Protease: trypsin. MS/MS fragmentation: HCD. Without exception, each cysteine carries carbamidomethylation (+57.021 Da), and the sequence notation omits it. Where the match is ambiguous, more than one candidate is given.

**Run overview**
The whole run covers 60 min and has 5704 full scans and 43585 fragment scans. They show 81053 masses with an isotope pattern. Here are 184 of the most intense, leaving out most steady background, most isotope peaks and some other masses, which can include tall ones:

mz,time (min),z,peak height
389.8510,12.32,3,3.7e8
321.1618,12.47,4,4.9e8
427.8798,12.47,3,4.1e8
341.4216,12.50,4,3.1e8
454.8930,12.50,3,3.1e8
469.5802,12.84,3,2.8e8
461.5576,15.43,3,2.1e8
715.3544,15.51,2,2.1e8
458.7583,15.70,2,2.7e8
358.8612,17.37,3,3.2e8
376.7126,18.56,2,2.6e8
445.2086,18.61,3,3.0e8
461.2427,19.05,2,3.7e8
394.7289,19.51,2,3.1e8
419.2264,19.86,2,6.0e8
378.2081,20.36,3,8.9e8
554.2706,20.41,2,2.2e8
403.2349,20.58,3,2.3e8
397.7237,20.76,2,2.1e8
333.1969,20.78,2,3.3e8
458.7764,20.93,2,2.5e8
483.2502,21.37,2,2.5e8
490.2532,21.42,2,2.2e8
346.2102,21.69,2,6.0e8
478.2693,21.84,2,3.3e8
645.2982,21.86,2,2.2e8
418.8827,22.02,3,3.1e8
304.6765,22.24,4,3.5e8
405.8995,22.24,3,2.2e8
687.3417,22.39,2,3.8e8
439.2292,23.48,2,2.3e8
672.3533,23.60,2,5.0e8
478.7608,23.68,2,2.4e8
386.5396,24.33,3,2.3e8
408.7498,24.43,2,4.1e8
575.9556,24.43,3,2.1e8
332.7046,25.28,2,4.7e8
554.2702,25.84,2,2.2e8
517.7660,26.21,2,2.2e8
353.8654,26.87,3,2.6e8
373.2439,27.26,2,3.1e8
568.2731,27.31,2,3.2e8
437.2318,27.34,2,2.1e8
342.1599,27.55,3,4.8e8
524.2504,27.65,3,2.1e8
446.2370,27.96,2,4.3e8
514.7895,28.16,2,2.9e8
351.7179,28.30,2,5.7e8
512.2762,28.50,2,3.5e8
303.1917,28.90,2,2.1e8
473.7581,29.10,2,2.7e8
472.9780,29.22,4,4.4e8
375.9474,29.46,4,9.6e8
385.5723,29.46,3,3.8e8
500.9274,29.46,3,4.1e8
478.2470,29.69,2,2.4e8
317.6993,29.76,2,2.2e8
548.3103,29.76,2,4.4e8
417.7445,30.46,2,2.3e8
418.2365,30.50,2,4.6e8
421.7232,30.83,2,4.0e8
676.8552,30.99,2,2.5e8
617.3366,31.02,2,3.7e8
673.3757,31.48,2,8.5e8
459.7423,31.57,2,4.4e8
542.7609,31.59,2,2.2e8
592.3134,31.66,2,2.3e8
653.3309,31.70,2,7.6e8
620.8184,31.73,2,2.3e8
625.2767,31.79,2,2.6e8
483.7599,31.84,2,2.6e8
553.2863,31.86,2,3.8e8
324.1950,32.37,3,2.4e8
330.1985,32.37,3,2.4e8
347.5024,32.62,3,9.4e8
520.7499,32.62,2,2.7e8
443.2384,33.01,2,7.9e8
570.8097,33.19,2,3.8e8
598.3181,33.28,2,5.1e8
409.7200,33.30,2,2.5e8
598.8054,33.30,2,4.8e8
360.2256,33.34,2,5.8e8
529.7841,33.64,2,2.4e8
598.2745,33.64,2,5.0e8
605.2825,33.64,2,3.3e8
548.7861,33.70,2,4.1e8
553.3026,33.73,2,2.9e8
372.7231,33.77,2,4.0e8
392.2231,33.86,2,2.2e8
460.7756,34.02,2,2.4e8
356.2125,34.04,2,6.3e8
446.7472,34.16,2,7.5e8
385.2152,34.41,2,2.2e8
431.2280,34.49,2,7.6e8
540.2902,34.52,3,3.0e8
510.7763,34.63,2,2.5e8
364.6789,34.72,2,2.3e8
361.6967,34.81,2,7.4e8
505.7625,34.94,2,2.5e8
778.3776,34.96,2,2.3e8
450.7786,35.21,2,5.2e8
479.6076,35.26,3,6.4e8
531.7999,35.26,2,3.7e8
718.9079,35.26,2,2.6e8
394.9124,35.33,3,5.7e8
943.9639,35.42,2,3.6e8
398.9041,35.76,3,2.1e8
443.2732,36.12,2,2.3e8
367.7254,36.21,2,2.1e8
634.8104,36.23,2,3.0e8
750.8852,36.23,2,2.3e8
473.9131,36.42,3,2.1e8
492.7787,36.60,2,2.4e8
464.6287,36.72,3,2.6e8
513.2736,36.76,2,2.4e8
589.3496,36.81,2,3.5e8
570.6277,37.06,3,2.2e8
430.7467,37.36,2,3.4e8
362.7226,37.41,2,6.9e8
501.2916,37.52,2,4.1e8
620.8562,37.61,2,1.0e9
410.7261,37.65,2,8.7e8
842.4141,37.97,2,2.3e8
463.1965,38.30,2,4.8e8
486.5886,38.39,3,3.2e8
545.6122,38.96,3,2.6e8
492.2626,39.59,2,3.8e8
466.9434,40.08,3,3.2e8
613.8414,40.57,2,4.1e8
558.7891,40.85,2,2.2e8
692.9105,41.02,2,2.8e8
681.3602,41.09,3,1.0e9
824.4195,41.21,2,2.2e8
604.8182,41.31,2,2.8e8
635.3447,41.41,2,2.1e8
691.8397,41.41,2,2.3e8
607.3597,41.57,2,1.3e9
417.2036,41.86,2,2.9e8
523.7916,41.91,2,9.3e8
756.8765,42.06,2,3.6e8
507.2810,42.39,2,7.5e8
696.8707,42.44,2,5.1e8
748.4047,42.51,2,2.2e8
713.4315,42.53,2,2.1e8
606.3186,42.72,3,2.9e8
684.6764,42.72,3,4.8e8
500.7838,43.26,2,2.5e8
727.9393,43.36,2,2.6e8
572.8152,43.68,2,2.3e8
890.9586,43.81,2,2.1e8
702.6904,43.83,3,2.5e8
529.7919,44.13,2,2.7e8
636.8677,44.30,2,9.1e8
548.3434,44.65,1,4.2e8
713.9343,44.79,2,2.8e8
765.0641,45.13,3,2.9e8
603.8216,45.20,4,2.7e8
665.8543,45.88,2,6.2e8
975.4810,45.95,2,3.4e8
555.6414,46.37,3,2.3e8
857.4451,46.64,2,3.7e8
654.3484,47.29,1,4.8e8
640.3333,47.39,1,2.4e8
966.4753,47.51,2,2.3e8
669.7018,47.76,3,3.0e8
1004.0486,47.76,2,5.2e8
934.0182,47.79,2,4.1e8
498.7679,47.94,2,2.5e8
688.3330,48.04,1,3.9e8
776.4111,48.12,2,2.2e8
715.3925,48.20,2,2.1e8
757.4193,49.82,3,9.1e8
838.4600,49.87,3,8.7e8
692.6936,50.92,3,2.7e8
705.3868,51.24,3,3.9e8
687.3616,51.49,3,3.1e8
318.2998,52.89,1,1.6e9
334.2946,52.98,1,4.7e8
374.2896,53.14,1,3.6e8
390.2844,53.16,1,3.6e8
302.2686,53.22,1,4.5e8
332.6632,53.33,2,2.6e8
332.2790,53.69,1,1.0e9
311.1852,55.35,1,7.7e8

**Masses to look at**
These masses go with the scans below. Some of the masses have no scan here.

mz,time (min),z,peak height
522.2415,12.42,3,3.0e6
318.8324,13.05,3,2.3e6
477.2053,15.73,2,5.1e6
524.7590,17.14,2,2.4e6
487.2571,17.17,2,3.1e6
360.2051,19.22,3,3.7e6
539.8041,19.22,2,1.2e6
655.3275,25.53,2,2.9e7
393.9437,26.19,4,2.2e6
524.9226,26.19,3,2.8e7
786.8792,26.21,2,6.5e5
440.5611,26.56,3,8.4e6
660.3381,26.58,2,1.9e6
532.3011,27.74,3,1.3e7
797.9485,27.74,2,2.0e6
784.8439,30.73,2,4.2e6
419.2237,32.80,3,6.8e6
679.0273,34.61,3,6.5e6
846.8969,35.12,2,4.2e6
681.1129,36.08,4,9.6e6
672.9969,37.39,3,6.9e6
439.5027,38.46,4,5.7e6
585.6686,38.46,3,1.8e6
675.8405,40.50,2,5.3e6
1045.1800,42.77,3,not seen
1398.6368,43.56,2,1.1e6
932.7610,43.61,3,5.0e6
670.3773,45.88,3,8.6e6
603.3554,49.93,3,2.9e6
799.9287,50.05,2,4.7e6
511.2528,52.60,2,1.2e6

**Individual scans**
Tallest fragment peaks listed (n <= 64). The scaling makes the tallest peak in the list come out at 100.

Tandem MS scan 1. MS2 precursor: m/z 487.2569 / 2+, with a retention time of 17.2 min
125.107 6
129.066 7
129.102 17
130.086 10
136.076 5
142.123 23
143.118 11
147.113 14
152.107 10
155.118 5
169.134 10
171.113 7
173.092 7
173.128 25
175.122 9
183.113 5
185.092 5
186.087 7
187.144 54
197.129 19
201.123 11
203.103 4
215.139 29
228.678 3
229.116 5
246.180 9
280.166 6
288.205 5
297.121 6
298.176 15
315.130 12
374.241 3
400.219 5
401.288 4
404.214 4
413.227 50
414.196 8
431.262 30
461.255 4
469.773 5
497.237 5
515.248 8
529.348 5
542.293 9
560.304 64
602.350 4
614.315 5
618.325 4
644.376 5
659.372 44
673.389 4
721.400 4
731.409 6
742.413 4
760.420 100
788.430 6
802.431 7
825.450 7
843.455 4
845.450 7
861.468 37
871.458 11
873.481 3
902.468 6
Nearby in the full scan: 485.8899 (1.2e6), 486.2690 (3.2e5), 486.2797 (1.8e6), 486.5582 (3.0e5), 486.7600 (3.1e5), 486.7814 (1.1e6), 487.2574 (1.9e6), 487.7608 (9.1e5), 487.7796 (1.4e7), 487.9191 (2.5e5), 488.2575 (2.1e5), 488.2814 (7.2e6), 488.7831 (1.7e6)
Match: AGGGSDQIIR
Reliability: 0.90
Runners-up: nothing close
Fragment ions: {"129.066": "b2+", "175.122": "y1+", "186.087": "b3+", "288.205": "y2+", "401.288": "y3+", "529.348": "y4+", "644.376": "y5+", "731.409": "y6+", "788.430": "y7+", "845.450": "y8+", "902.468": "y9+"}

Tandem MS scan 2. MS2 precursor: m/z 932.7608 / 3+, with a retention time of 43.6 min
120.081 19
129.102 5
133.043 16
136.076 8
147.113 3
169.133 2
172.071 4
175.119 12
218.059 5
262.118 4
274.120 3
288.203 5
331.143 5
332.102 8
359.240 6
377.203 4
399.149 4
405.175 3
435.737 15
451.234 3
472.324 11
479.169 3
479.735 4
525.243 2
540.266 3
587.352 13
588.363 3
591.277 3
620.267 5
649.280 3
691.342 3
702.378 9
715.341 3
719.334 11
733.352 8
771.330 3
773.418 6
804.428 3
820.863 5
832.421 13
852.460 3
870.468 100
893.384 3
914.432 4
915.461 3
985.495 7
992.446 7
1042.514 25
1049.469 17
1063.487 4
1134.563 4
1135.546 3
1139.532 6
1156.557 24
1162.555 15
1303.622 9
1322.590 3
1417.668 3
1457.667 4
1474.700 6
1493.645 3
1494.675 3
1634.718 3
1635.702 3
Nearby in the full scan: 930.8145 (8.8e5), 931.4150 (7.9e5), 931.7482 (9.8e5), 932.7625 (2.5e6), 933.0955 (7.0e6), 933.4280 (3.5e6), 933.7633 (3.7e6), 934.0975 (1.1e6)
Match: VPGSYSGALCGLCGNFNGDPADDLALR
Reliability: 0.99
Runners-up: nothing close
Fragment ions: {"120.081": "imm(F)", "133.043": "imm(C(cam))", "136.076": "imm(Y)", "169.133": "a2+", "172.071": "internal-GN", "175.119": "y1+", "218.059": "internal-CG", "262.118": "internal-NF", "274.120": "internal-LC", "288.203": "y2+", "331.143": "internal-LCG", "332.102": "internal-CGN", "359.240": "y3+", "399.149": "internal-DPAD", "405.175": "internal-PGSY", "435.737": "y8++", "472.324": "y4+", "479.169": "internal-CGNF", "587.352": "y5+", "591.277": "b6+", "691.342": "a8+", "702.378": "y6+", "719.334": "b8+", "773.418": "y7+", "804.428": "a9+", "832.421": "b9+", "852.460": "y8-H2O+", "870.468": "y8+", "985.495": "y9+", "992.446": "b10+", "1042.514": "y10+", "1049.469": "b11+", "1134.563": "a12+", "1139.532": "y11-NH3+", "1156.557": "y11+", "1162.555": "b12+", "1303.622": "y12+", "1322.590": "b13+", "1417.668": "y13+", "1457.667": "y14-NH3+", "1474.700": "y14+", "1493.645": "b15+", "1634.718": "y15+"}

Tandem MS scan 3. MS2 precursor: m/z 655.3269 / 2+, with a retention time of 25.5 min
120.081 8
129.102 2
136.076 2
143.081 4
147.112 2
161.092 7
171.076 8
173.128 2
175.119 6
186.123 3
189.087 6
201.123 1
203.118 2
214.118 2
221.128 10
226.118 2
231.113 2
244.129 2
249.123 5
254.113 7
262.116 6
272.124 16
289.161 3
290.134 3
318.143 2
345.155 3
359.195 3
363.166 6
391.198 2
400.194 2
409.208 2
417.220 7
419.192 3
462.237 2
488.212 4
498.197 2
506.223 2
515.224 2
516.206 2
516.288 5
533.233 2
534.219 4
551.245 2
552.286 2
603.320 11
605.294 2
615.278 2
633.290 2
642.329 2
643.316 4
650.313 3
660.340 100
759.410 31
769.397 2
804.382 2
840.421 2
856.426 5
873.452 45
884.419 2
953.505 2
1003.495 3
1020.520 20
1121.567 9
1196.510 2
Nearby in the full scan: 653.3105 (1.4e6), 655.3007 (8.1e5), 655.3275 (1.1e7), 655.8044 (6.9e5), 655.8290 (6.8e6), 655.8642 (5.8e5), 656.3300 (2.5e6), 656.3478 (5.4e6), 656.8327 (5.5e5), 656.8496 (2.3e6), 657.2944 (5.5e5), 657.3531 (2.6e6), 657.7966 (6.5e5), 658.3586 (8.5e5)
Match: TSTFNVGSVQNR
Reliability: 0.99
Runners-up: nothing close
Fragment ions: {"120.081": "imm(F)", "161.092": "a2+", "171.076": "b2-H2O+", "175.119": "y1+", "186.123": "internal-NV-CO", "189.087": "b2+", "214.118": "internal-NV", "221.128": "internal-TF-CO", "226.118": "internal-VGS-H2O", "231.113": "internal-TF-H2O", "244.129": "internal-VGS", "249.123": "internal-TF", "262.116": "internal-FN", "272.124": "b3-H2O+", "289.161": "y2+", "290.134": "b3+", "345.155": "internal-TFN-H2O", "363.166": "internal-TFN", "400.194": "y3-NH3+", "417.220": "y3+", "419.192": "b4-H2O+", "462.237": "internal-TFNV", "516.288": "y4+", "533.233": "b5-H2O+", "534.219": "b5-NH3+", "551.245": "b5+", "552.286": "y10-H2O++", "603.320": "y5+", "633.290": "b6-NH3+", "642.329": "y6-H2O+", "643.316": "y6-NH3+", "650.313": "b6+", "660.340": "y6+", "759.410": "y7+", "856.426": "y8-NH3+", "873.452": "y8+", "1020.520": "y9+", "1121.567": "y10+"}

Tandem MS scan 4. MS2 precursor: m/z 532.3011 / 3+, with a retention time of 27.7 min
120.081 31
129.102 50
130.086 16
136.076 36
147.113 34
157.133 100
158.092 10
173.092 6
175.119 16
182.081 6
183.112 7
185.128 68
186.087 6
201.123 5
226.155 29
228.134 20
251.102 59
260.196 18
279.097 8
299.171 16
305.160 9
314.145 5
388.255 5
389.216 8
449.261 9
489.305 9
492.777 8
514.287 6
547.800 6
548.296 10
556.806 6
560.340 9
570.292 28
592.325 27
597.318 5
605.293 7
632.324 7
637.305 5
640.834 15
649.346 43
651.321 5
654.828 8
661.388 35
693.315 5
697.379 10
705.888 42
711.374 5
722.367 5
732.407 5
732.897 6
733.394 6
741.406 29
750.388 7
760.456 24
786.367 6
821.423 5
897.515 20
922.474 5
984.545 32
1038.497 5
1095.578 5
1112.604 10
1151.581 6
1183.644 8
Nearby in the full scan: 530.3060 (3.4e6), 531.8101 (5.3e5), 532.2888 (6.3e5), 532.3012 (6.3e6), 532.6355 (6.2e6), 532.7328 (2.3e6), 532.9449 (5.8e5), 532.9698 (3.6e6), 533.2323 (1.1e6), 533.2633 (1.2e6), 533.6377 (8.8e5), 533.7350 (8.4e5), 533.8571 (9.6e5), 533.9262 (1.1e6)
Match: LALNAQSHVTATQLK
Reliability: 0.99
Runners-up: nothing close
Fragment ions: {"129.102": "y1-H2O+", "130.086": "y1-NH3+", "147.113": "y1+", "157.133": "a2+", "158.092": "internal-NA-CO", "173.092": "internal-TA", "183.112": "internal-VT-H2O", "185.128": "b2+", "186.087": "internal-NA", "201.123": "internal-VT", "228.134": "internal-LN", "260.196": "y2+", "299.171": "internal-ALN", "314.145": "internal-NAQ", "388.255": "y3+", "449.261": "y8++", "489.305": "y4+", "492.777": "y9++", "547.800": "y10-H2O++", "548.296": "y10-NH3++", "556.806": "y10++", "560.340": "y5+", "592.325": "y11++", "640.834": "y12-NH3++", "649.346": "y12++", "661.388": "y6+", "697.379": "y13-NH3++", "705.888": "y13++", "732.407": "y14-H2O++", "732.897": "y14-NH3++", "733.394": "y14-NH3++ 13C", "741.406": "y14++", "760.456": "y7+", "897.515": "y8+", "984.545": "y9+", "1095.578": "y10-NH3+", "1112.604": "y10+", "1183.644": "y11+"}

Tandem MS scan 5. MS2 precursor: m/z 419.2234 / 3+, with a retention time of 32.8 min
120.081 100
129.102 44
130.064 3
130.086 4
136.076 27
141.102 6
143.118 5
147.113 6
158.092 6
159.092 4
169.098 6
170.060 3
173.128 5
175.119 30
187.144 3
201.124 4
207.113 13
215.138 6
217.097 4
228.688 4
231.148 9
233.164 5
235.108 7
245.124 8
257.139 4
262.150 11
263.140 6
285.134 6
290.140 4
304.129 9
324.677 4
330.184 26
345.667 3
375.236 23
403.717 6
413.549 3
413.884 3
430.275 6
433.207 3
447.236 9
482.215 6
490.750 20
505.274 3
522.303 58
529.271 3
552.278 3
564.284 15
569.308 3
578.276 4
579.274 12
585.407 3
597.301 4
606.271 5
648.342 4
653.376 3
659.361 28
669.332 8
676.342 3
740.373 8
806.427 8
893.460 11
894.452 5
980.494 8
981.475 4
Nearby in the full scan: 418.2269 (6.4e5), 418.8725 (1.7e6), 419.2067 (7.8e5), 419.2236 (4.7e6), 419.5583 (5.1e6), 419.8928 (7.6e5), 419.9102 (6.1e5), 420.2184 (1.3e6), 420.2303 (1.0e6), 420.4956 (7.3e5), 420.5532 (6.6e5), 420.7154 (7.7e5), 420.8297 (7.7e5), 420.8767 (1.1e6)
Match: KFSSFHFLSR
Reliability: 0.99
Runners-up: nothing close
Fragment ions: {"120.081": "imm(F)", "158.092": "y1-NH3+", "173.128": "internal-LS-CO", "175.119": "y1+", "201.124": "internal-LS", "207.113": "internal-FS-CO", "217.097": "internal-FS-H2O", "235.108": "internal-FS", "245.124": "y2-NH3+", "257.139": "internal-FH-CO", "262.150": "y2+", "285.134": "internal-FH", "330.184": "y5++", "375.236": "y3+", "403.717": "y6++", "413.549": "parent-NH3+++", "413.884": "parent-NH3+++ 13C", "433.207": "b4-NH3+", "447.236": "y7++", "490.750": "y8++", "505.274": "y4-NH3+", "522.303": "y4+", "564.284": "y9++", "569.308": "a5+", "597.301": "b5+", "659.361": "y5+", "806.427": "y6+", "893.460": "y7+", "980.494": "y8+"}

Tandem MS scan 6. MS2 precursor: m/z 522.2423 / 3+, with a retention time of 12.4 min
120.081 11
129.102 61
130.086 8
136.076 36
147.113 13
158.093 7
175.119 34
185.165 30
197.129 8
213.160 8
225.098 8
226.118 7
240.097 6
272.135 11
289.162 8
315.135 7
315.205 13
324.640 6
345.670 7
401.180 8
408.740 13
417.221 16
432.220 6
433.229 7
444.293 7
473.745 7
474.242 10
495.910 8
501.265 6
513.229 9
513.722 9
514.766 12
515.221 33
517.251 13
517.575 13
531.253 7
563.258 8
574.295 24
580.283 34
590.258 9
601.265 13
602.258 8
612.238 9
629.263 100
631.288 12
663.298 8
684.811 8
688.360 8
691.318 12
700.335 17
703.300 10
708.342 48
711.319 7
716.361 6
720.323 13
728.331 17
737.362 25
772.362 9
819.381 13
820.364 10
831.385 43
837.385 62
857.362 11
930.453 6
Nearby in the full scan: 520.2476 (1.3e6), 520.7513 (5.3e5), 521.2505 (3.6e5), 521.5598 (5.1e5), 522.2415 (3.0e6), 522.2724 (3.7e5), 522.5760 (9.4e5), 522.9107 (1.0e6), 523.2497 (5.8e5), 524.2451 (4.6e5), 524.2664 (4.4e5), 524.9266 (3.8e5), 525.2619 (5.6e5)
Match: RDENNVEQYQNR
Reliability: 0.99
Runners-up: nothing close
Fragment ions: {"136.076": "imm(Y)", "158.093": "y1-NH3+", "175.119": "y1+", "272.135": "b2+", "289.162": "y2+", "315.135": "b5++", "401.180": "b3+", "417.221": "y3+", "515.221": "b4+", "563.258": "y4-NH3+", "580.283": "y4+", "601.265": "a5+", "612.238": "b5-NH3+", "629.263": "b5+", "691.318": "y5-NH3+", "700.335": "a6+", "708.342": "y5+", "728.331": "b6+", "819.381": "y6-H2O+", "820.364": "y6-NH3+", "837.385": "y6+"}

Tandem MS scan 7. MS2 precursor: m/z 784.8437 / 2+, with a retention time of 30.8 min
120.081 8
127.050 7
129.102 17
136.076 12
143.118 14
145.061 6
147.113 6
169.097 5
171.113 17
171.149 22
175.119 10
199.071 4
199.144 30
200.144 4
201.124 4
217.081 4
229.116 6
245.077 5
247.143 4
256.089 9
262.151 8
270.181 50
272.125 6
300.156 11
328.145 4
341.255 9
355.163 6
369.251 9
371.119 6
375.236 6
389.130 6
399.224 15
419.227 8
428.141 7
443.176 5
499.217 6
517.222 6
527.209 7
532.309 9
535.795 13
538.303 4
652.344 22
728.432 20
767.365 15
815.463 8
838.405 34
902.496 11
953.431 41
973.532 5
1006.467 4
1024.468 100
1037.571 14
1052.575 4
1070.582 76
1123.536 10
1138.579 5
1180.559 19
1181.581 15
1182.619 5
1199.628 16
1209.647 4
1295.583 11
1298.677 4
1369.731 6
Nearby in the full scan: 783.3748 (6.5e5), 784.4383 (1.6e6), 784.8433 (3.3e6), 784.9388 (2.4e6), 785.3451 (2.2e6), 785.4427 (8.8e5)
Match: GSEDGIGDADNYISR
Reliability: 0.75
Runners-up: nothing close
Fragment ions: {"127.050": "b2-H2O+", "136.076": "imm(Y)", "145.061": "b2+", "175.119": "y1+", "256.089": "b3-H2O+", "262.151": "y2+", "371.119": "b4-H2O+", "375.236": "y3+", "389.130": "b4+", "428.141": "b5-H2O+", "538.303": "y4+", "652.344": "y5+", "767.365": "y6+", "838.405": "y7+", "953.431": "y8+", "1123.536": "y10+", "1180.559": "y11+", "1295.583": "y12+"}

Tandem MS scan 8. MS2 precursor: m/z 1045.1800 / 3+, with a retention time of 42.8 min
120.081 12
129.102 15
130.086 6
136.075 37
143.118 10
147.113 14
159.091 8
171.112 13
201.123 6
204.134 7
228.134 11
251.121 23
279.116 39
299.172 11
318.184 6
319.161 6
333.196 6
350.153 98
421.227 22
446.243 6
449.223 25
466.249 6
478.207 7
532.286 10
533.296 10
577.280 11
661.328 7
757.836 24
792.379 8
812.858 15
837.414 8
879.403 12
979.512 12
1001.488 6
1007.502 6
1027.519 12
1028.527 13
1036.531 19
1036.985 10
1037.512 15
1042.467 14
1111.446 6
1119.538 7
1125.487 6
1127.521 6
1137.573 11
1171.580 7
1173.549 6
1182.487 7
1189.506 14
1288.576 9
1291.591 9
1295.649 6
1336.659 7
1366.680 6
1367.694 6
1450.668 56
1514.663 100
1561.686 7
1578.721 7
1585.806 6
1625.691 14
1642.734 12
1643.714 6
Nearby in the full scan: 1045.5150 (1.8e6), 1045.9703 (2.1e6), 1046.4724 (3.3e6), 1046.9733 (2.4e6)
Match: LSYGVTGNNNVGDYVTIASATGPSYVTIDGK
Reliability: 0.90
Runners-up: nothing close
Fragment ions: {"129.102": "y1-H2O+", "130.086": "y1-NH3+", "136.075": "imm(Y)", "147.113": "y1+", "201.123": "b2+", "204.134": "y2+", "319.161": "y3+", "533.296": "y5+", "792.379": "b8+", "979.512": "y9+", "1036.531": "y10+", "1119.538": "b11+", "1137.573": "y11+", "1171.580": "y23++", "1291.591": "b13+", "1295.649": "y13+", "1366.680": "y14+", "1367.694": "y14+ 13C"}

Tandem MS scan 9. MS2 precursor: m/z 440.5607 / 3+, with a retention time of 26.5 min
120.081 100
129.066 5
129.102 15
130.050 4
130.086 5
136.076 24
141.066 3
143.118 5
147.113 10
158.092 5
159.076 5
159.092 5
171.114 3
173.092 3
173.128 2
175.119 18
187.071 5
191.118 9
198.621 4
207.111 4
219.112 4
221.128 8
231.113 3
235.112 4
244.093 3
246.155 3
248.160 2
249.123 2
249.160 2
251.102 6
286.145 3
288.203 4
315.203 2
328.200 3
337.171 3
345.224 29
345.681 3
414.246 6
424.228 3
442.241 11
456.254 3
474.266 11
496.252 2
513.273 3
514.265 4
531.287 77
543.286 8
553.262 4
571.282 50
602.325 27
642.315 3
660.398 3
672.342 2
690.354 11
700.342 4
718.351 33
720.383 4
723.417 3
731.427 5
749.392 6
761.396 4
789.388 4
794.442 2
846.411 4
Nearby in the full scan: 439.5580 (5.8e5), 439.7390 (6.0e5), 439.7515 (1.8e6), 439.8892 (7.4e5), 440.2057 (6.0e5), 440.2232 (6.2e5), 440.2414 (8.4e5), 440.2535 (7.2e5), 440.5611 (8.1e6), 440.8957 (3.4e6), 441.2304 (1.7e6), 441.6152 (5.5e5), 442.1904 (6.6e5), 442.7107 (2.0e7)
Match: ERGVEFAGEGIR
Reliability: 0.99
Runners-up: nothing close
Fragment ions: {"120.081": "imm(F)", "129.066": "internal-AG", "143.118": "internal-GI-CO", "158.092": "y1-NH3+", "159.076": "internal-GE-CO", "171.114": "internal-GI", "175.119": "y1+", "187.071": "internal-GE", "191.118": "internal-FA-CO", "219.112": "internal-FA", "244.093": "internal-GEG", "286.145": "b5++", "288.203": "y2+", "328.200": "y3-NH3+", "345.224": "y3+", "414.246": "a4+", "424.228": "b4-H2O+", "442.241": "b4+", "456.254": "y4-H2O+", "474.266": "y4+", "513.273": "y5-H2O+", "514.265": "y5-NH3+", "531.287": "y5+", "543.286": "a5+", "571.282": "b5+", "602.325": "y6+", "690.354": "a6+", "700.342": "b6-H2O+", "718.351": "b6+", "749.392": "y7+", "761.396": "a7+", "789.388": "b7+", "846.411": "b8+"}

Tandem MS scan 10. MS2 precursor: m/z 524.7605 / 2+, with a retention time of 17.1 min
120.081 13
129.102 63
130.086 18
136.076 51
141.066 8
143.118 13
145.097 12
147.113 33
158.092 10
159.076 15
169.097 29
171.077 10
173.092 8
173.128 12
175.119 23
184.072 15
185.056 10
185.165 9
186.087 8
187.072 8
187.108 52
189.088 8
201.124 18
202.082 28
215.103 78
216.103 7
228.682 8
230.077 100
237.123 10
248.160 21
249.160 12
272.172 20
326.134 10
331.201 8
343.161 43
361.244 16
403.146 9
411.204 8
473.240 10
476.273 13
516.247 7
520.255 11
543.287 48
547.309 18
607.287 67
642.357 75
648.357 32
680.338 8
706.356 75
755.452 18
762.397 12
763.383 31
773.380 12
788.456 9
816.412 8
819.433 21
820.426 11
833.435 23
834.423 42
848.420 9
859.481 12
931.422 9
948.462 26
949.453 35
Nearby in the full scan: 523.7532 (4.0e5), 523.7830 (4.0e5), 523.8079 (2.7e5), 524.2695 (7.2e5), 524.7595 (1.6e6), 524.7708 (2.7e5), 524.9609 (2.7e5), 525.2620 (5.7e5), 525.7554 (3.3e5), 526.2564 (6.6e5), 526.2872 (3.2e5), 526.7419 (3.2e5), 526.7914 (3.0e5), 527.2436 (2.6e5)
Match: NDIVSTM(+15.99)PR
Reliability: 0.90
Runners-up: nothing close
Fragment ions: {"158.092": "y1-NH3+", "175.119": "y1+", "202.082": "a2+", "230.077": "b2+", "272.172": "y2+", "326.134": "b3-NH3+", "343.161": "b3+", "516.247": "parent-NH3++", "520.255": "y4+", "543.287": "y5-CH4SO+", "607.287": "y5+", "642.357": "y6-CH4SO+", "706.356": "y6+", "819.433": "y7+"}

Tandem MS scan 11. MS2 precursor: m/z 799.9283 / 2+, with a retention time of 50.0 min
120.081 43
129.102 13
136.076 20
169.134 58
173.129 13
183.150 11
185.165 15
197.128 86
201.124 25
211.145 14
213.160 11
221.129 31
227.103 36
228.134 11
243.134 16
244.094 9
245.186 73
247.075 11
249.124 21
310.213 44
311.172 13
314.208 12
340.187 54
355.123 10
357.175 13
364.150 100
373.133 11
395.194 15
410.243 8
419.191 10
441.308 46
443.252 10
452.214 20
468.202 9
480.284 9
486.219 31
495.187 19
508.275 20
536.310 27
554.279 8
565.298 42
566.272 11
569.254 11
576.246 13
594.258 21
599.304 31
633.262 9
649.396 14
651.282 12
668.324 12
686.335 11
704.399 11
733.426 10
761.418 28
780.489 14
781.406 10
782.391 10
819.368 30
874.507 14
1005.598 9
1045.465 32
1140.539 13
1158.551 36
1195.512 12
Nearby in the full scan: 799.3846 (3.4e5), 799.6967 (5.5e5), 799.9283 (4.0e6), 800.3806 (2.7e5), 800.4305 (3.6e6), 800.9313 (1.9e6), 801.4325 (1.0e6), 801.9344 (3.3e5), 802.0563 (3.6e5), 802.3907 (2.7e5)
Match: TFDMVGPAPELPVIL
Reliability: 0.99
Runners-up: nothing close
Fragment ions: {"120.081": "imm(F)", "221.129": "a2+", "245.186": "y2+", "249.124": "b2+", "310.213": "internal-LPV", "340.187": "internal-PEL", "364.150": "b3+", "395.194": "internal-PAPE", "441.308": "y4+", "495.187": "b4+", "508.275": "internal-PAPEL", "536.310": "internal-PELPV", "576.246": "b5-H2O+", "594.258": "b5+", "649.396": "internal-PELPVI", "651.282": "b6+", "780.489": "y7+", "819.368": "b8+", "1005.598": "y10+", "1045.465": "b10+", "1140.539": "b11-H2O+", "1158.551": "b11+"}

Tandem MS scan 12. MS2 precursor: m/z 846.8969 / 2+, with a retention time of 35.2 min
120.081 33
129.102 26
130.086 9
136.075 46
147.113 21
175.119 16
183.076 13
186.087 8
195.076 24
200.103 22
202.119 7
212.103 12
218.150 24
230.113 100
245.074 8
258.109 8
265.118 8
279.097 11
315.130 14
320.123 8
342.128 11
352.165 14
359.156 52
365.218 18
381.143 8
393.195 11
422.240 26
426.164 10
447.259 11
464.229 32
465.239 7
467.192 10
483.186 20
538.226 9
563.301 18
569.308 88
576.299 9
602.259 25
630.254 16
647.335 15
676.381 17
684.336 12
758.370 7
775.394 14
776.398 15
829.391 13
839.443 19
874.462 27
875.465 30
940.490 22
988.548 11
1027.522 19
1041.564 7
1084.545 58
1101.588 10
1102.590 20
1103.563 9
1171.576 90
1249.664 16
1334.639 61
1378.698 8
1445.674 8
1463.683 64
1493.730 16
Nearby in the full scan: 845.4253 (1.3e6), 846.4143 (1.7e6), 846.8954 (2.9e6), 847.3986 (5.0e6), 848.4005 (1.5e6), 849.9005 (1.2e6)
Match: TQEYSGSTYLVASMR
Reliability: 0.99
Runners-up: nothing close
Fragment ions: {"136.075": "imm(Y)", "175.119": "y1+", "202.119": "a2+", "212.103": "b2-H2O+", "230.113": "b2+", "258.109": "internal-QE", "265.118": "internal-TY", "342.128": "b3-NH3+", "359.156": "b3+", "393.195": "y3+", "464.229": "y4+", "563.301": "y5+", "676.381": "y6+", "839.443": "y7+", "940.490": "y8+", "1027.522": "y9+", "1084.545": "y10+", "1171.576": "y11+", "1334.639": "y12+", "1445.674": "y13-H2O+", "1463.683": "y13+"}
Likely co-fragmented peptide: AQDEFNIVQAESNVK (2+), giving y1+ 147.113, b2+ 200.103, b3+ 315.130, y4+ 447.259, y5+ 576.299, y6+ 647.335, y7+ 775.394, y8+ 874.462, y10+ 1101.588

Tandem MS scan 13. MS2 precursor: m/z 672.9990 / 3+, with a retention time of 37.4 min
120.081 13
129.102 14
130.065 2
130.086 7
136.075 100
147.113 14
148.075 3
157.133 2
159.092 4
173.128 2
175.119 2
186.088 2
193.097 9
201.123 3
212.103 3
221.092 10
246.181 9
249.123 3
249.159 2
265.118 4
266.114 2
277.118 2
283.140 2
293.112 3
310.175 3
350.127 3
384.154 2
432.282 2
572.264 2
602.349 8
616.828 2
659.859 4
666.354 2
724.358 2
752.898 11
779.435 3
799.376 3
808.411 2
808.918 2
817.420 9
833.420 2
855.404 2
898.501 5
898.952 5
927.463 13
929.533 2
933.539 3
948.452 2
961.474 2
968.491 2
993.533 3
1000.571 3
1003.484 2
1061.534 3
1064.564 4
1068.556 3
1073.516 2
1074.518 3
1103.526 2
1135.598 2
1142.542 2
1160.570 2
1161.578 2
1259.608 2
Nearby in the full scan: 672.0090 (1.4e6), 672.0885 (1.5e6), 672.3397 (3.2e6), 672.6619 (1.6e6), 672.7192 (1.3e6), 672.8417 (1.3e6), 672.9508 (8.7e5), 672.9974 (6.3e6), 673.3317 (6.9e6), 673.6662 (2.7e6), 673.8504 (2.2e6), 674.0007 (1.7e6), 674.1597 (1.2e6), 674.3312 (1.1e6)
Match: YGYEWDNRPLYQSVVK
Reliability: 0.99
Runners-up: nothing close
Fragment ions: {"129.102": "y1-H2O+", "130.086": "y1-NH3+", "136.075": "imm(Y)", "147.113": "y1+", "159.092": "imm(W)", "173.128": "y3++", "193.097": "a2+", "221.092": "b2+", "246.181": "y2+", "265.118": "internal-YE-CO", "293.112": "internal-YE", "384.154": "b3+", "432.282": "y4+", "602.349": "y10++", "659.859": "y11++", "752.898": "y12++", "808.411": "y13-H2O++", "808.918": "y13-H2O++ 13C", "817.420": "y13++", "898.952": "y14++", "927.463": "y15++", "933.539": "y8+"}

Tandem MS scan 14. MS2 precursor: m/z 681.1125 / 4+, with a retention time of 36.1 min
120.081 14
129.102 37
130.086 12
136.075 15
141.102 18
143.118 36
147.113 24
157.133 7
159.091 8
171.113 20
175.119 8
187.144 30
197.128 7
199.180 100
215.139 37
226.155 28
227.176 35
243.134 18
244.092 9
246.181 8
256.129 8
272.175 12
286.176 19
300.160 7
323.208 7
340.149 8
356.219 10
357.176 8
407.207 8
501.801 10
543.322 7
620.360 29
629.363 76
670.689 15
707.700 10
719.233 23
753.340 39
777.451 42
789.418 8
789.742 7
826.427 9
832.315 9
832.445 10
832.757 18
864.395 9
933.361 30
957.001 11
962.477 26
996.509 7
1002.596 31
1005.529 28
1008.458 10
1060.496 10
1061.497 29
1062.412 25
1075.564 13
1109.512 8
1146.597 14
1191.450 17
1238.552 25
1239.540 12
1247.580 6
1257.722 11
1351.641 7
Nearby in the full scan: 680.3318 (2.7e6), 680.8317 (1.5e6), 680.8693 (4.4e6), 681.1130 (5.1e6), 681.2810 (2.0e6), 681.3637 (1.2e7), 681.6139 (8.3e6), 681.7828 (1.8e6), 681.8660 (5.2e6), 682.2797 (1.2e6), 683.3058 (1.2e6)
Match: LLELDQPPKADEDPGTPKPVSFTVK
Reliability: 0.90
Runners-up: nothing close
Fragment ions: {"120.081": "imm(F)", "129.102": "y1-H2O+", "130.086": "y1-NH3+", "147.113": "y1+", "199.180": "a2+", "227.176": "b2+", "246.181": "y2+", "256.129": "internal-PGT", "323.208": "internal-PPK", "356.219": "b3+", "357.176": "internal-LDQ", "501.801": "y9++", "543.322": "y10-H2O++", "620.360": "y12-H2O++", "629.363": "y12++", "670.689": "y19+++", "777.451": "y7+", "789.418": "y22+++", "957.001": "y18++", "1002.596": "y9+", "1005.529": "y19++", "1257.722": "y12+"}

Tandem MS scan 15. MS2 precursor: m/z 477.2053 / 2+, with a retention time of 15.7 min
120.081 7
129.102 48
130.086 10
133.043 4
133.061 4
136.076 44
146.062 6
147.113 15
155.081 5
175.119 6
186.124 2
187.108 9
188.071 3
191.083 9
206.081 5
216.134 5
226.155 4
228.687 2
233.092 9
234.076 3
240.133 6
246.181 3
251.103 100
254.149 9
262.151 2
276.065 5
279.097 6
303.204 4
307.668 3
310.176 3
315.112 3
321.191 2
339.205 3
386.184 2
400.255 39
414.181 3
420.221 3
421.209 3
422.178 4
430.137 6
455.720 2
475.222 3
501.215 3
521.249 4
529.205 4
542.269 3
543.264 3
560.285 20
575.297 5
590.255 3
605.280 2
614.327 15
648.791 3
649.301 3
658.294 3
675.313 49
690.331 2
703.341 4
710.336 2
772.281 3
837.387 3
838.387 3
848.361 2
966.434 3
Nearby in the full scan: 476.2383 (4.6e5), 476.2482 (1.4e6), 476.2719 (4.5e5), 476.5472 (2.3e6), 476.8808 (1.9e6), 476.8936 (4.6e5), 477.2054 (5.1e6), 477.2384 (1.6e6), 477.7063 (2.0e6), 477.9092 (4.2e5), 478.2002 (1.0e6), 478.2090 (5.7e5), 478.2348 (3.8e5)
Match: DYDCPGVK
Reliability: 0.99
Runners-up: nothing close
Fragment ions: {"129.102": "y1-H2O+", "130.086": "y1-NH3+", "133.043": "imm(C(cam))", "136.076": "imm(Y)", "147.113": "y1+", "155.081": "internal-PG", "246.181": "y2+", "251.103": "a2+", "254.149": "internal-PGV", "276.065": "internal-DC", "279.097": "b2+", "303.204": "y3+", "315.112": "internal-CPG", "400.255": "y4+", "414.181": "internal-CPGV", "430.137": "internal-DCPG", "543.264": "y5-NH3+", "560.285": "y5+", "675.313": "y6+"}

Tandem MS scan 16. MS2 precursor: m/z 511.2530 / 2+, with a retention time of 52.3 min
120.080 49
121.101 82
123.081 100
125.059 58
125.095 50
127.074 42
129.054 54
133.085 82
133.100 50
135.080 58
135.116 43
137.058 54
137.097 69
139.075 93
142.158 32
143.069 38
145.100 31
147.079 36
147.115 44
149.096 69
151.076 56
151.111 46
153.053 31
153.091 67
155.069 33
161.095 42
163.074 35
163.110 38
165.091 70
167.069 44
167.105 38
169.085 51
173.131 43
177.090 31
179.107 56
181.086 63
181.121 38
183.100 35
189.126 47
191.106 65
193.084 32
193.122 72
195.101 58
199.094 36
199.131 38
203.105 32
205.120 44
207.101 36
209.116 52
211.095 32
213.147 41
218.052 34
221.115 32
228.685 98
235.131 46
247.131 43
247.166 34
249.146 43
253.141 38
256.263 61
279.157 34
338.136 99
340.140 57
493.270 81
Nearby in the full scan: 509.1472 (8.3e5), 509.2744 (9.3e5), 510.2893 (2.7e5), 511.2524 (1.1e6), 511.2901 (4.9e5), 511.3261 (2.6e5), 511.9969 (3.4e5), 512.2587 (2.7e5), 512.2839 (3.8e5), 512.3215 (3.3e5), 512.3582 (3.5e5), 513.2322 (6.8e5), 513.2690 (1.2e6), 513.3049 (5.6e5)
Match: unidentified

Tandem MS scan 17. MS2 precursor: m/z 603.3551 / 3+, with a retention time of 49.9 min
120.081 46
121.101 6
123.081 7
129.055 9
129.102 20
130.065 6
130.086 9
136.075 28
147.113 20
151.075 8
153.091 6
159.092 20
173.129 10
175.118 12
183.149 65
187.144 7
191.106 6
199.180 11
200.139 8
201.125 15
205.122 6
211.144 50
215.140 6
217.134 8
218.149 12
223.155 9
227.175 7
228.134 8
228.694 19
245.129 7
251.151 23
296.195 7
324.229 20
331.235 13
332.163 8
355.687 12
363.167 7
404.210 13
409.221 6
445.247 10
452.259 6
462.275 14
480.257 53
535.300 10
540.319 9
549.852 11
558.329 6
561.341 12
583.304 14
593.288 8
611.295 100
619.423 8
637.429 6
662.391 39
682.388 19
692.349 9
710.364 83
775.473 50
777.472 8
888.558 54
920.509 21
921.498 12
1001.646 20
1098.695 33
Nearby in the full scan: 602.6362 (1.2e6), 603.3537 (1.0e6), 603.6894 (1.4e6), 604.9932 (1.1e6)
Match: HLSAAMVPLILTVMLAK
Reliability: 0.50
Runners-up: HLSAAMVPIILTVMLAK - 0.50
Fragment ions for the leading candidate: {"129.102": "y1-H2O+", "130.086": "y1-NH3+", "147.113": "y1+", "183.149": "internal-PL-CO", "187.144": "internal-LT-CO", "199.180": "internal-LI-CO", "200.139": "y2-H2O+", "201.125": "y2-NH3+", "211.144": "internal-PL", "215.140": "internal-LT", "218.149": "y2+", "223.155": "a2+", "227.175": "internal-LI", "251.151": "b2+", "324.229": "internal-PLI", "331.235": "y3+", "332.163": "internal-TVM", "355.687": "b7++", "404.210": "b8++", "409.221": "b4+", "445.247": "y4-NH3+", "452.259": "a5+", "462.275": "y4+", "480.257": "b5+", "549.852": "y10++", "561.341": "y5+", "583.304": "a6+", "593.288": "b6-H2O+", "611.295": "b6+", "637.429": "internal-PLILTV", "662.391": "y6+", "692.349": "b7-H2O+", "710.364": "b7+", "775.473": "y7+", "888.558": "y8+", "920.509": "b9+", "1001.646": "y9+", "1098.695": "y10+"}

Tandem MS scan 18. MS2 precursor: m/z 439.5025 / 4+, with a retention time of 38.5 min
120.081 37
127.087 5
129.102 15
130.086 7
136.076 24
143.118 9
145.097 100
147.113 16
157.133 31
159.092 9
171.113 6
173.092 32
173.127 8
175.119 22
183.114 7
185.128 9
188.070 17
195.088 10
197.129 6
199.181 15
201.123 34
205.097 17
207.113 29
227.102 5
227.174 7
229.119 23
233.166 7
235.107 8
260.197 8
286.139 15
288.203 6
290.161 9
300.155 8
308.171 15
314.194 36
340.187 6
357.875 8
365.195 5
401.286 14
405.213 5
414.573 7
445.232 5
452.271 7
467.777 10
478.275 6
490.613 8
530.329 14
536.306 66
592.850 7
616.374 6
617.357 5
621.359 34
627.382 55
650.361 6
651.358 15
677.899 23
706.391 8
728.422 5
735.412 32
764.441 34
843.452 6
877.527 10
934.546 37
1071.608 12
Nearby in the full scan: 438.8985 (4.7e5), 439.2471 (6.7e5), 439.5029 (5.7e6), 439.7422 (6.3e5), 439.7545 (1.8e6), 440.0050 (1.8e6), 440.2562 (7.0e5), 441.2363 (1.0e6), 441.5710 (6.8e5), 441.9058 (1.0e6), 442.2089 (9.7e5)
Match: TAIDLGIHGLHPELIR
Reliability: 0.99
Runners-up: nothing close
Fragment ions: {"143.118": "internal-LG-CO", "145.097": "a2+", "157.133": "internal-AI-CO", "171.113": "internal-LG", "173.092": "b2+", "175.119": "y1+", "185.128": "internal-AI", "195.088": "internal-HG", "199.181": "internal-LI-CO", "201.123": "internal-ID-CO", "227.102": "internal-PE", "227.174": "internal-LI", "229.119": "internal-ID", "286.139": "internal-DLG", "288.203": "y2+", "300.155": "internal-AID", "308.171": "internal-GIH", "314.194": "y5++", "340.187": "internal-PEL", "357.875": "y9+++", "365.195": "internal-GIHG", "401.286": "y3+", "414.573": "y11+++", "445.232": "internal-HGLH", "452.271": "y12+++", "467.777": "y8++", "490.613": "y13+++", "530.329": "y4+", "536.306": "y9++", "592.850": "y10++", "621.359": "y11++", "627.382": "y5+", "677.899": "y12++", "735.412": "y13++", "764.441": "y6+", "877.527": "y7+", "934.546": "y8+", "1071.608": "y9+"}

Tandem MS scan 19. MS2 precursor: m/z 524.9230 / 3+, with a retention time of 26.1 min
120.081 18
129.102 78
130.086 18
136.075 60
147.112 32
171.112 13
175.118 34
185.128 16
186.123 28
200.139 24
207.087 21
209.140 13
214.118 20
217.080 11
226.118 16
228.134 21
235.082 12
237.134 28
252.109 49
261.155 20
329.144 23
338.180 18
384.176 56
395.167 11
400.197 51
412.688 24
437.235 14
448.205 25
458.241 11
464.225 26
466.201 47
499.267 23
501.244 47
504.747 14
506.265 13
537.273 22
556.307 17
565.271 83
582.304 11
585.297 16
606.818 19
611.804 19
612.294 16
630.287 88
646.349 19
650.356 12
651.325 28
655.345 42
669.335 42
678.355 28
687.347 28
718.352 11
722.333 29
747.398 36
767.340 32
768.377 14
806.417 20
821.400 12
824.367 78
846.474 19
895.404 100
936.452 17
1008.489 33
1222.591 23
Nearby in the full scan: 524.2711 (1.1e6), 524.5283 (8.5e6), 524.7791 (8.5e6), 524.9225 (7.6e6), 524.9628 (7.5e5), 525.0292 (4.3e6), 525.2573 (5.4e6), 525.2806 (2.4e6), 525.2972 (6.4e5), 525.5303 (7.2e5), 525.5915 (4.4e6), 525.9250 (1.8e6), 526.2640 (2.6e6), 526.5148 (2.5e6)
Match: HNVDVLAGHEYYR
Reliability: 0.99
Runners-up: nothing close
Fragment ions: {"136.075": "imm(Y)", "175.118": "y1+", "185.128": "internal-LA", "186.123": "internal-NV-CO", "214.118": "internal-NV", "235.082": "b2-NH3+", "252.109": "b2+", "329.144": "internal-NVD", "338.180": "y2+", "384.176": "y5++", "395.167": "internal-AGHE", "412.688": "y6++", "448.205": "y7++", "466.201": "b4+", "501.244": "y3+", "504.747": "y8++", "537.273": "a5+", "565.271": "b5+", "630.287": "y4+", "650.356": "a6+", "678.355": "b6+", "718.352": "y12++", "767.340": "y5+", "806.417": "b8+", "824.367": "y6+", "895.404": "y7+", "1008.489": "y8+", "1222.591": "y10+"}

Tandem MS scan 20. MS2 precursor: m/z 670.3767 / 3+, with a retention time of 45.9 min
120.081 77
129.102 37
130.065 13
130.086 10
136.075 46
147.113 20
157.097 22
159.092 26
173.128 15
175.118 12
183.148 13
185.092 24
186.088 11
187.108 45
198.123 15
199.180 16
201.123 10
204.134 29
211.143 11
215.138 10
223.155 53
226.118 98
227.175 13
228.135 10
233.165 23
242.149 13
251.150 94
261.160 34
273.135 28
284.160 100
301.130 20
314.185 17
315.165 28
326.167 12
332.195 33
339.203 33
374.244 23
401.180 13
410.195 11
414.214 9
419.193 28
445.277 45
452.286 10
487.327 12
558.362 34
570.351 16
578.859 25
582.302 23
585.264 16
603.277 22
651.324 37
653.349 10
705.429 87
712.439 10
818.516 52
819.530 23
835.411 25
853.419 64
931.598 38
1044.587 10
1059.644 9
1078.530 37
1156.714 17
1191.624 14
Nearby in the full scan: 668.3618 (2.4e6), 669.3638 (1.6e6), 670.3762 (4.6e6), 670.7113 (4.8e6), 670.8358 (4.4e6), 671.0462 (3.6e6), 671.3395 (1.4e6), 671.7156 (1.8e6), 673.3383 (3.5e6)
Match: HLPSFSPSPQLIFIIQGK
Reliability: 0.99
Runners-up: nothing close
Fragment ions: {"120.081": "imm(F)", "129.102": "y1-H2O+", "130.086": "y1-NH3+", "147.113": "y1+", "157.097": "internal-PS-CO", "183.148": "internal-LP-CO", "185.092": "internal-PS", "186.088": "internal-QG", "187.108": "y2-NH3+", "198.123": "internal-PQ-CO", "199.180": "internal-LI-CO", "204.134": "y2+", "211.143": "internal-LP", "223.155": "a2+", "226.118": "internal-PQ", "227.175": "internal-LI", "233.165": "internal-IF-CO", "242.149": "internal-QL", "251.150": "b2+", "261.160": "internal-IF", "314.185": "y3-H2O+", "315.165": "y3-NH3+", "326.167": "b6-H2O++", "332.195": "y3+", "339.203": "internal-PQL", "374.244": "internal-LIF", "419.193": "internal-PSFS", "445.277": "y4+", "452.286": "internal-PQLI", "487.327": "internal-LIFI", "558.362": "y5+", "570.351": "y10-NH3++", "578.859": "y10++", "582.302": "b5+", "603.277": "internal-PSFSPS", "651.324": "b6-H2O+", "705.429": "y6+", "712.439": "internal-PQLIFI", "818.516": "y7+", "835.411": "b8-H2O+", "853.419": "b8+", "931.598": "y8+", "1059.644": "y9+", "1078.530": "b10+", "1156.714": "y10+", "1191.624": "b11+"}

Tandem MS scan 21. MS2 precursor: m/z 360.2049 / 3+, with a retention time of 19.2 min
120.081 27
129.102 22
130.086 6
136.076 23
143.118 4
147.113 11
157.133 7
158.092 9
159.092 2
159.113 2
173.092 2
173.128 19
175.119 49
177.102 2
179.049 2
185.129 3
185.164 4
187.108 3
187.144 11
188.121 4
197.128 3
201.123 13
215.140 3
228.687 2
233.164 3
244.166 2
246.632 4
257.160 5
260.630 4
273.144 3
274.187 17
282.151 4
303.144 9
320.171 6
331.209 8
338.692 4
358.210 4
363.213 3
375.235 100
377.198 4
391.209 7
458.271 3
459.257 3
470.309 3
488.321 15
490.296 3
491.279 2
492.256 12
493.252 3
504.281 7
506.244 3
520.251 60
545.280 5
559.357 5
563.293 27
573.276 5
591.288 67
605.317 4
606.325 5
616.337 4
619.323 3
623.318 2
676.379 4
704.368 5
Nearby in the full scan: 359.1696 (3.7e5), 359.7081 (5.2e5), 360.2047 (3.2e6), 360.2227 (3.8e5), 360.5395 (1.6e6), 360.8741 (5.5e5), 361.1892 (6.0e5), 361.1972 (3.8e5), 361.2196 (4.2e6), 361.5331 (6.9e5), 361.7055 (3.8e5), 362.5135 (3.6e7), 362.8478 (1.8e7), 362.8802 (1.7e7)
Match: YRAEAITVR
Reliability: 0.99
Runners-up: nothing close
Fragment ions: {"136.076": "imm(Y)", "157.133": "internal-AI-CO", "158.092": "y1-NH3+", "173.128": "internal-TV-CO", "175.119": "y1+", "185.129": "internal-AI", "187.144": "internal-IT-CO", "188.121": "y3++", "197.128": "internal-IT-H2O", "201.123": "internal-TV", "215.140": "internal-IT", "257.160": "y2-NH3+", "260.630": "b4++", "274.187": "y2+", "303.144": "b2-NH3+", "320.171": "b2+", "358.210": "y3-NH3+", "363.213": "a3+", "375.235": "y3+", "391.209": "b3+", "458.271": "y8++", "470.309": "y4-H2O+", "488.321": "y4+", "492.256": "a4+", "520.251": "b4+", "559.357": "y5+", "563.293": "a5+", "573.276": "b5-H2O+", "591.288": "b5+", "676.379": "a6+", "704.368": "b6+"}

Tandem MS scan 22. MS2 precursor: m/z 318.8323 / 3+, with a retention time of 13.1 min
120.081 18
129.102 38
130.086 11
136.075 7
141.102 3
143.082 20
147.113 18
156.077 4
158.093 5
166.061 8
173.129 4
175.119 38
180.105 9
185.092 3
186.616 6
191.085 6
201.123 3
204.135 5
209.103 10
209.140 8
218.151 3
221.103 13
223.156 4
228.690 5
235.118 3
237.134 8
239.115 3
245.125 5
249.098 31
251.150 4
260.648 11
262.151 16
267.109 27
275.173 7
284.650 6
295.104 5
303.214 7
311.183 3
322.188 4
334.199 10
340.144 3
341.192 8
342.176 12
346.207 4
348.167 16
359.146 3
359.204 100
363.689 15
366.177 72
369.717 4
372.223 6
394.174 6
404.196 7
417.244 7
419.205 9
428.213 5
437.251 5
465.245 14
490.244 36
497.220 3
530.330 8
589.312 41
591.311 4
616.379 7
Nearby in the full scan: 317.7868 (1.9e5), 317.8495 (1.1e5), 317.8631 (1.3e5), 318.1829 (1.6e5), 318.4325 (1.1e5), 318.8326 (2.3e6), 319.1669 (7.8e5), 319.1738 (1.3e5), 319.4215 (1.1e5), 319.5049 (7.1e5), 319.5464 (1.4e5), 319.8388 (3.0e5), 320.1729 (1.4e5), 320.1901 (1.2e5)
Match: VEHVMPSR
Reliability: 0.99
Runners-up: nothing close
Fragment ions: {"158.093": "y1-NH3+", "175.119": "y1+", "180.105": "y3++", "185.092": "internal-PS", "201.123": "a2+", "209.140": "internal-HV-CO", "237.134": "internal-HV", "239.115": "internal-EH-CO", "245.125": "y2-NH3+", "249.098": "internal-EH-H2O", "262.151": "y2+", "267.109": "internal-EH", "341.192": "y3-H2O+", "342.176": "y3-NH3+", "348.167": "b3-H2O+", "359.204": "y3+", "363.689": "y6++", "366.177": "b3+", "419.205": "y7-H2O++", "428.213": "y7++", "437.251": "a4+", "465.245": "b4+", "490.244": "y4+", "497.220": "internal-EHVM", "589.312": "y5+"}

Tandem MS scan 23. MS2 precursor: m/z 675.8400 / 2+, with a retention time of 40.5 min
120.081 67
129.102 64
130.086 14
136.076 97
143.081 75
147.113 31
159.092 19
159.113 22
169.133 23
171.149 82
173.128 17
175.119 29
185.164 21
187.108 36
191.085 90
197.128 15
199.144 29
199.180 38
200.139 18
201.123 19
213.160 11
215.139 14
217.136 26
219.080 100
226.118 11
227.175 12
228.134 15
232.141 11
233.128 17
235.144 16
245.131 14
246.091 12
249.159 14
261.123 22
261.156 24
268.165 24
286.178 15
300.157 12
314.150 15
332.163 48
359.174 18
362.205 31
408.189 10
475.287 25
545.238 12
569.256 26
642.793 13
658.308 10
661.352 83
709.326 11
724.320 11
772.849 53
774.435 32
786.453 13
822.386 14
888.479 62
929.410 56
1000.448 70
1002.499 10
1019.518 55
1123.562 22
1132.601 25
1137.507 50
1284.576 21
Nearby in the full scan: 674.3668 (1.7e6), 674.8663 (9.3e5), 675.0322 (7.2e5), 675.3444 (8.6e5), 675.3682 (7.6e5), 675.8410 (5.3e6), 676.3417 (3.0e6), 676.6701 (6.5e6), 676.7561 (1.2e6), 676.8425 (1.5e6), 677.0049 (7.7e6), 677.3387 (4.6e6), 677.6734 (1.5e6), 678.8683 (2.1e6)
Match: SMLMNIGELTNK
Reliability: 0.99
Runners-up: nothing close
Fragment ions: {"129.102": "y1-H2O+", "130.086": "y1-NH3+", "147.113": "y1+", "191.085": "a2+", "219.080": "b2+", "261.156": "y2+", "300.157": "internal-IGE", "314.150": "b3-H2O+", "332.163": "b3+", "359.174": "internal-LMN", "362.205": "y3+", "475.287": "y4+", "661.352": "y6+", "774.435": "y7+", "888.479": "y8+", "1002.499": "y9-NH3+", "1019.518": "y9+", "1132.601": "y10+"}

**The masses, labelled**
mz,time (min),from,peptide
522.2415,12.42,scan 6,RDENNVEQYQNR
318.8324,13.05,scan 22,VEHVMPSR
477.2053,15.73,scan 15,DYDCPGVK
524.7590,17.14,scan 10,NDIVSTM(+15.99)PR
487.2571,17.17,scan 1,AGGGSDQIIR
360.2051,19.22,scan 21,YRAEAITVR
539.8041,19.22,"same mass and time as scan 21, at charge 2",YRAEAITVR
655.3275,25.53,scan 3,TSTFNVGSVQNR
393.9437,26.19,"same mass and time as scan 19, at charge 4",HNVDVLAGHEYYR
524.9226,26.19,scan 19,HNVDVLAGHEYYR
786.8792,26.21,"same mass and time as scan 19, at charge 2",HNVDVLAGHEYYR
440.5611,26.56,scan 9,ERGVEFAGEGIR
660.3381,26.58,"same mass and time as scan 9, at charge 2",ERGVEFAGEGIR
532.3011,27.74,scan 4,LALNAQSHVTATQLK
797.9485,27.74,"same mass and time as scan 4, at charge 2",LALNAQSHVTATQLK
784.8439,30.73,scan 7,GSEDGIGDADNYISR (uncertain)
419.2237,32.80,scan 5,KFSSFHFLSR
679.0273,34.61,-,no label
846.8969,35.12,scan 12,TQEYSGSTYLVASMR
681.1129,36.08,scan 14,LLELDQPPKADEDPGTPKPVSFTVK
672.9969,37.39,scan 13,YGYEWDNRPLYQSVVK
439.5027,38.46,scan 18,TAIDLGIHGLHPELIR
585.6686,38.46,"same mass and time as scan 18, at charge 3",TAIDLGIHGLHPELIR
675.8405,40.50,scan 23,SMLMNIGELTNK
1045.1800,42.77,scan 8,LSYGVTGNNNVGDYVTIASATGPSYVTIDGK
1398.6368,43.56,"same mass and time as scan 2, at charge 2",VPGSYSGALCGLCGNFNGDPADDLALR
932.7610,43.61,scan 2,VPGSYSGALCGLCGNFNGDPADDLALR
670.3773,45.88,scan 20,HLPSFSPSPQLIFIIQGK
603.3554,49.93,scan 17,HLSAAMVPLILTVMLAK (I or L uncertain)
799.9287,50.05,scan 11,TFDMVGPAPELPVIL
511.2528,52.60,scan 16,no label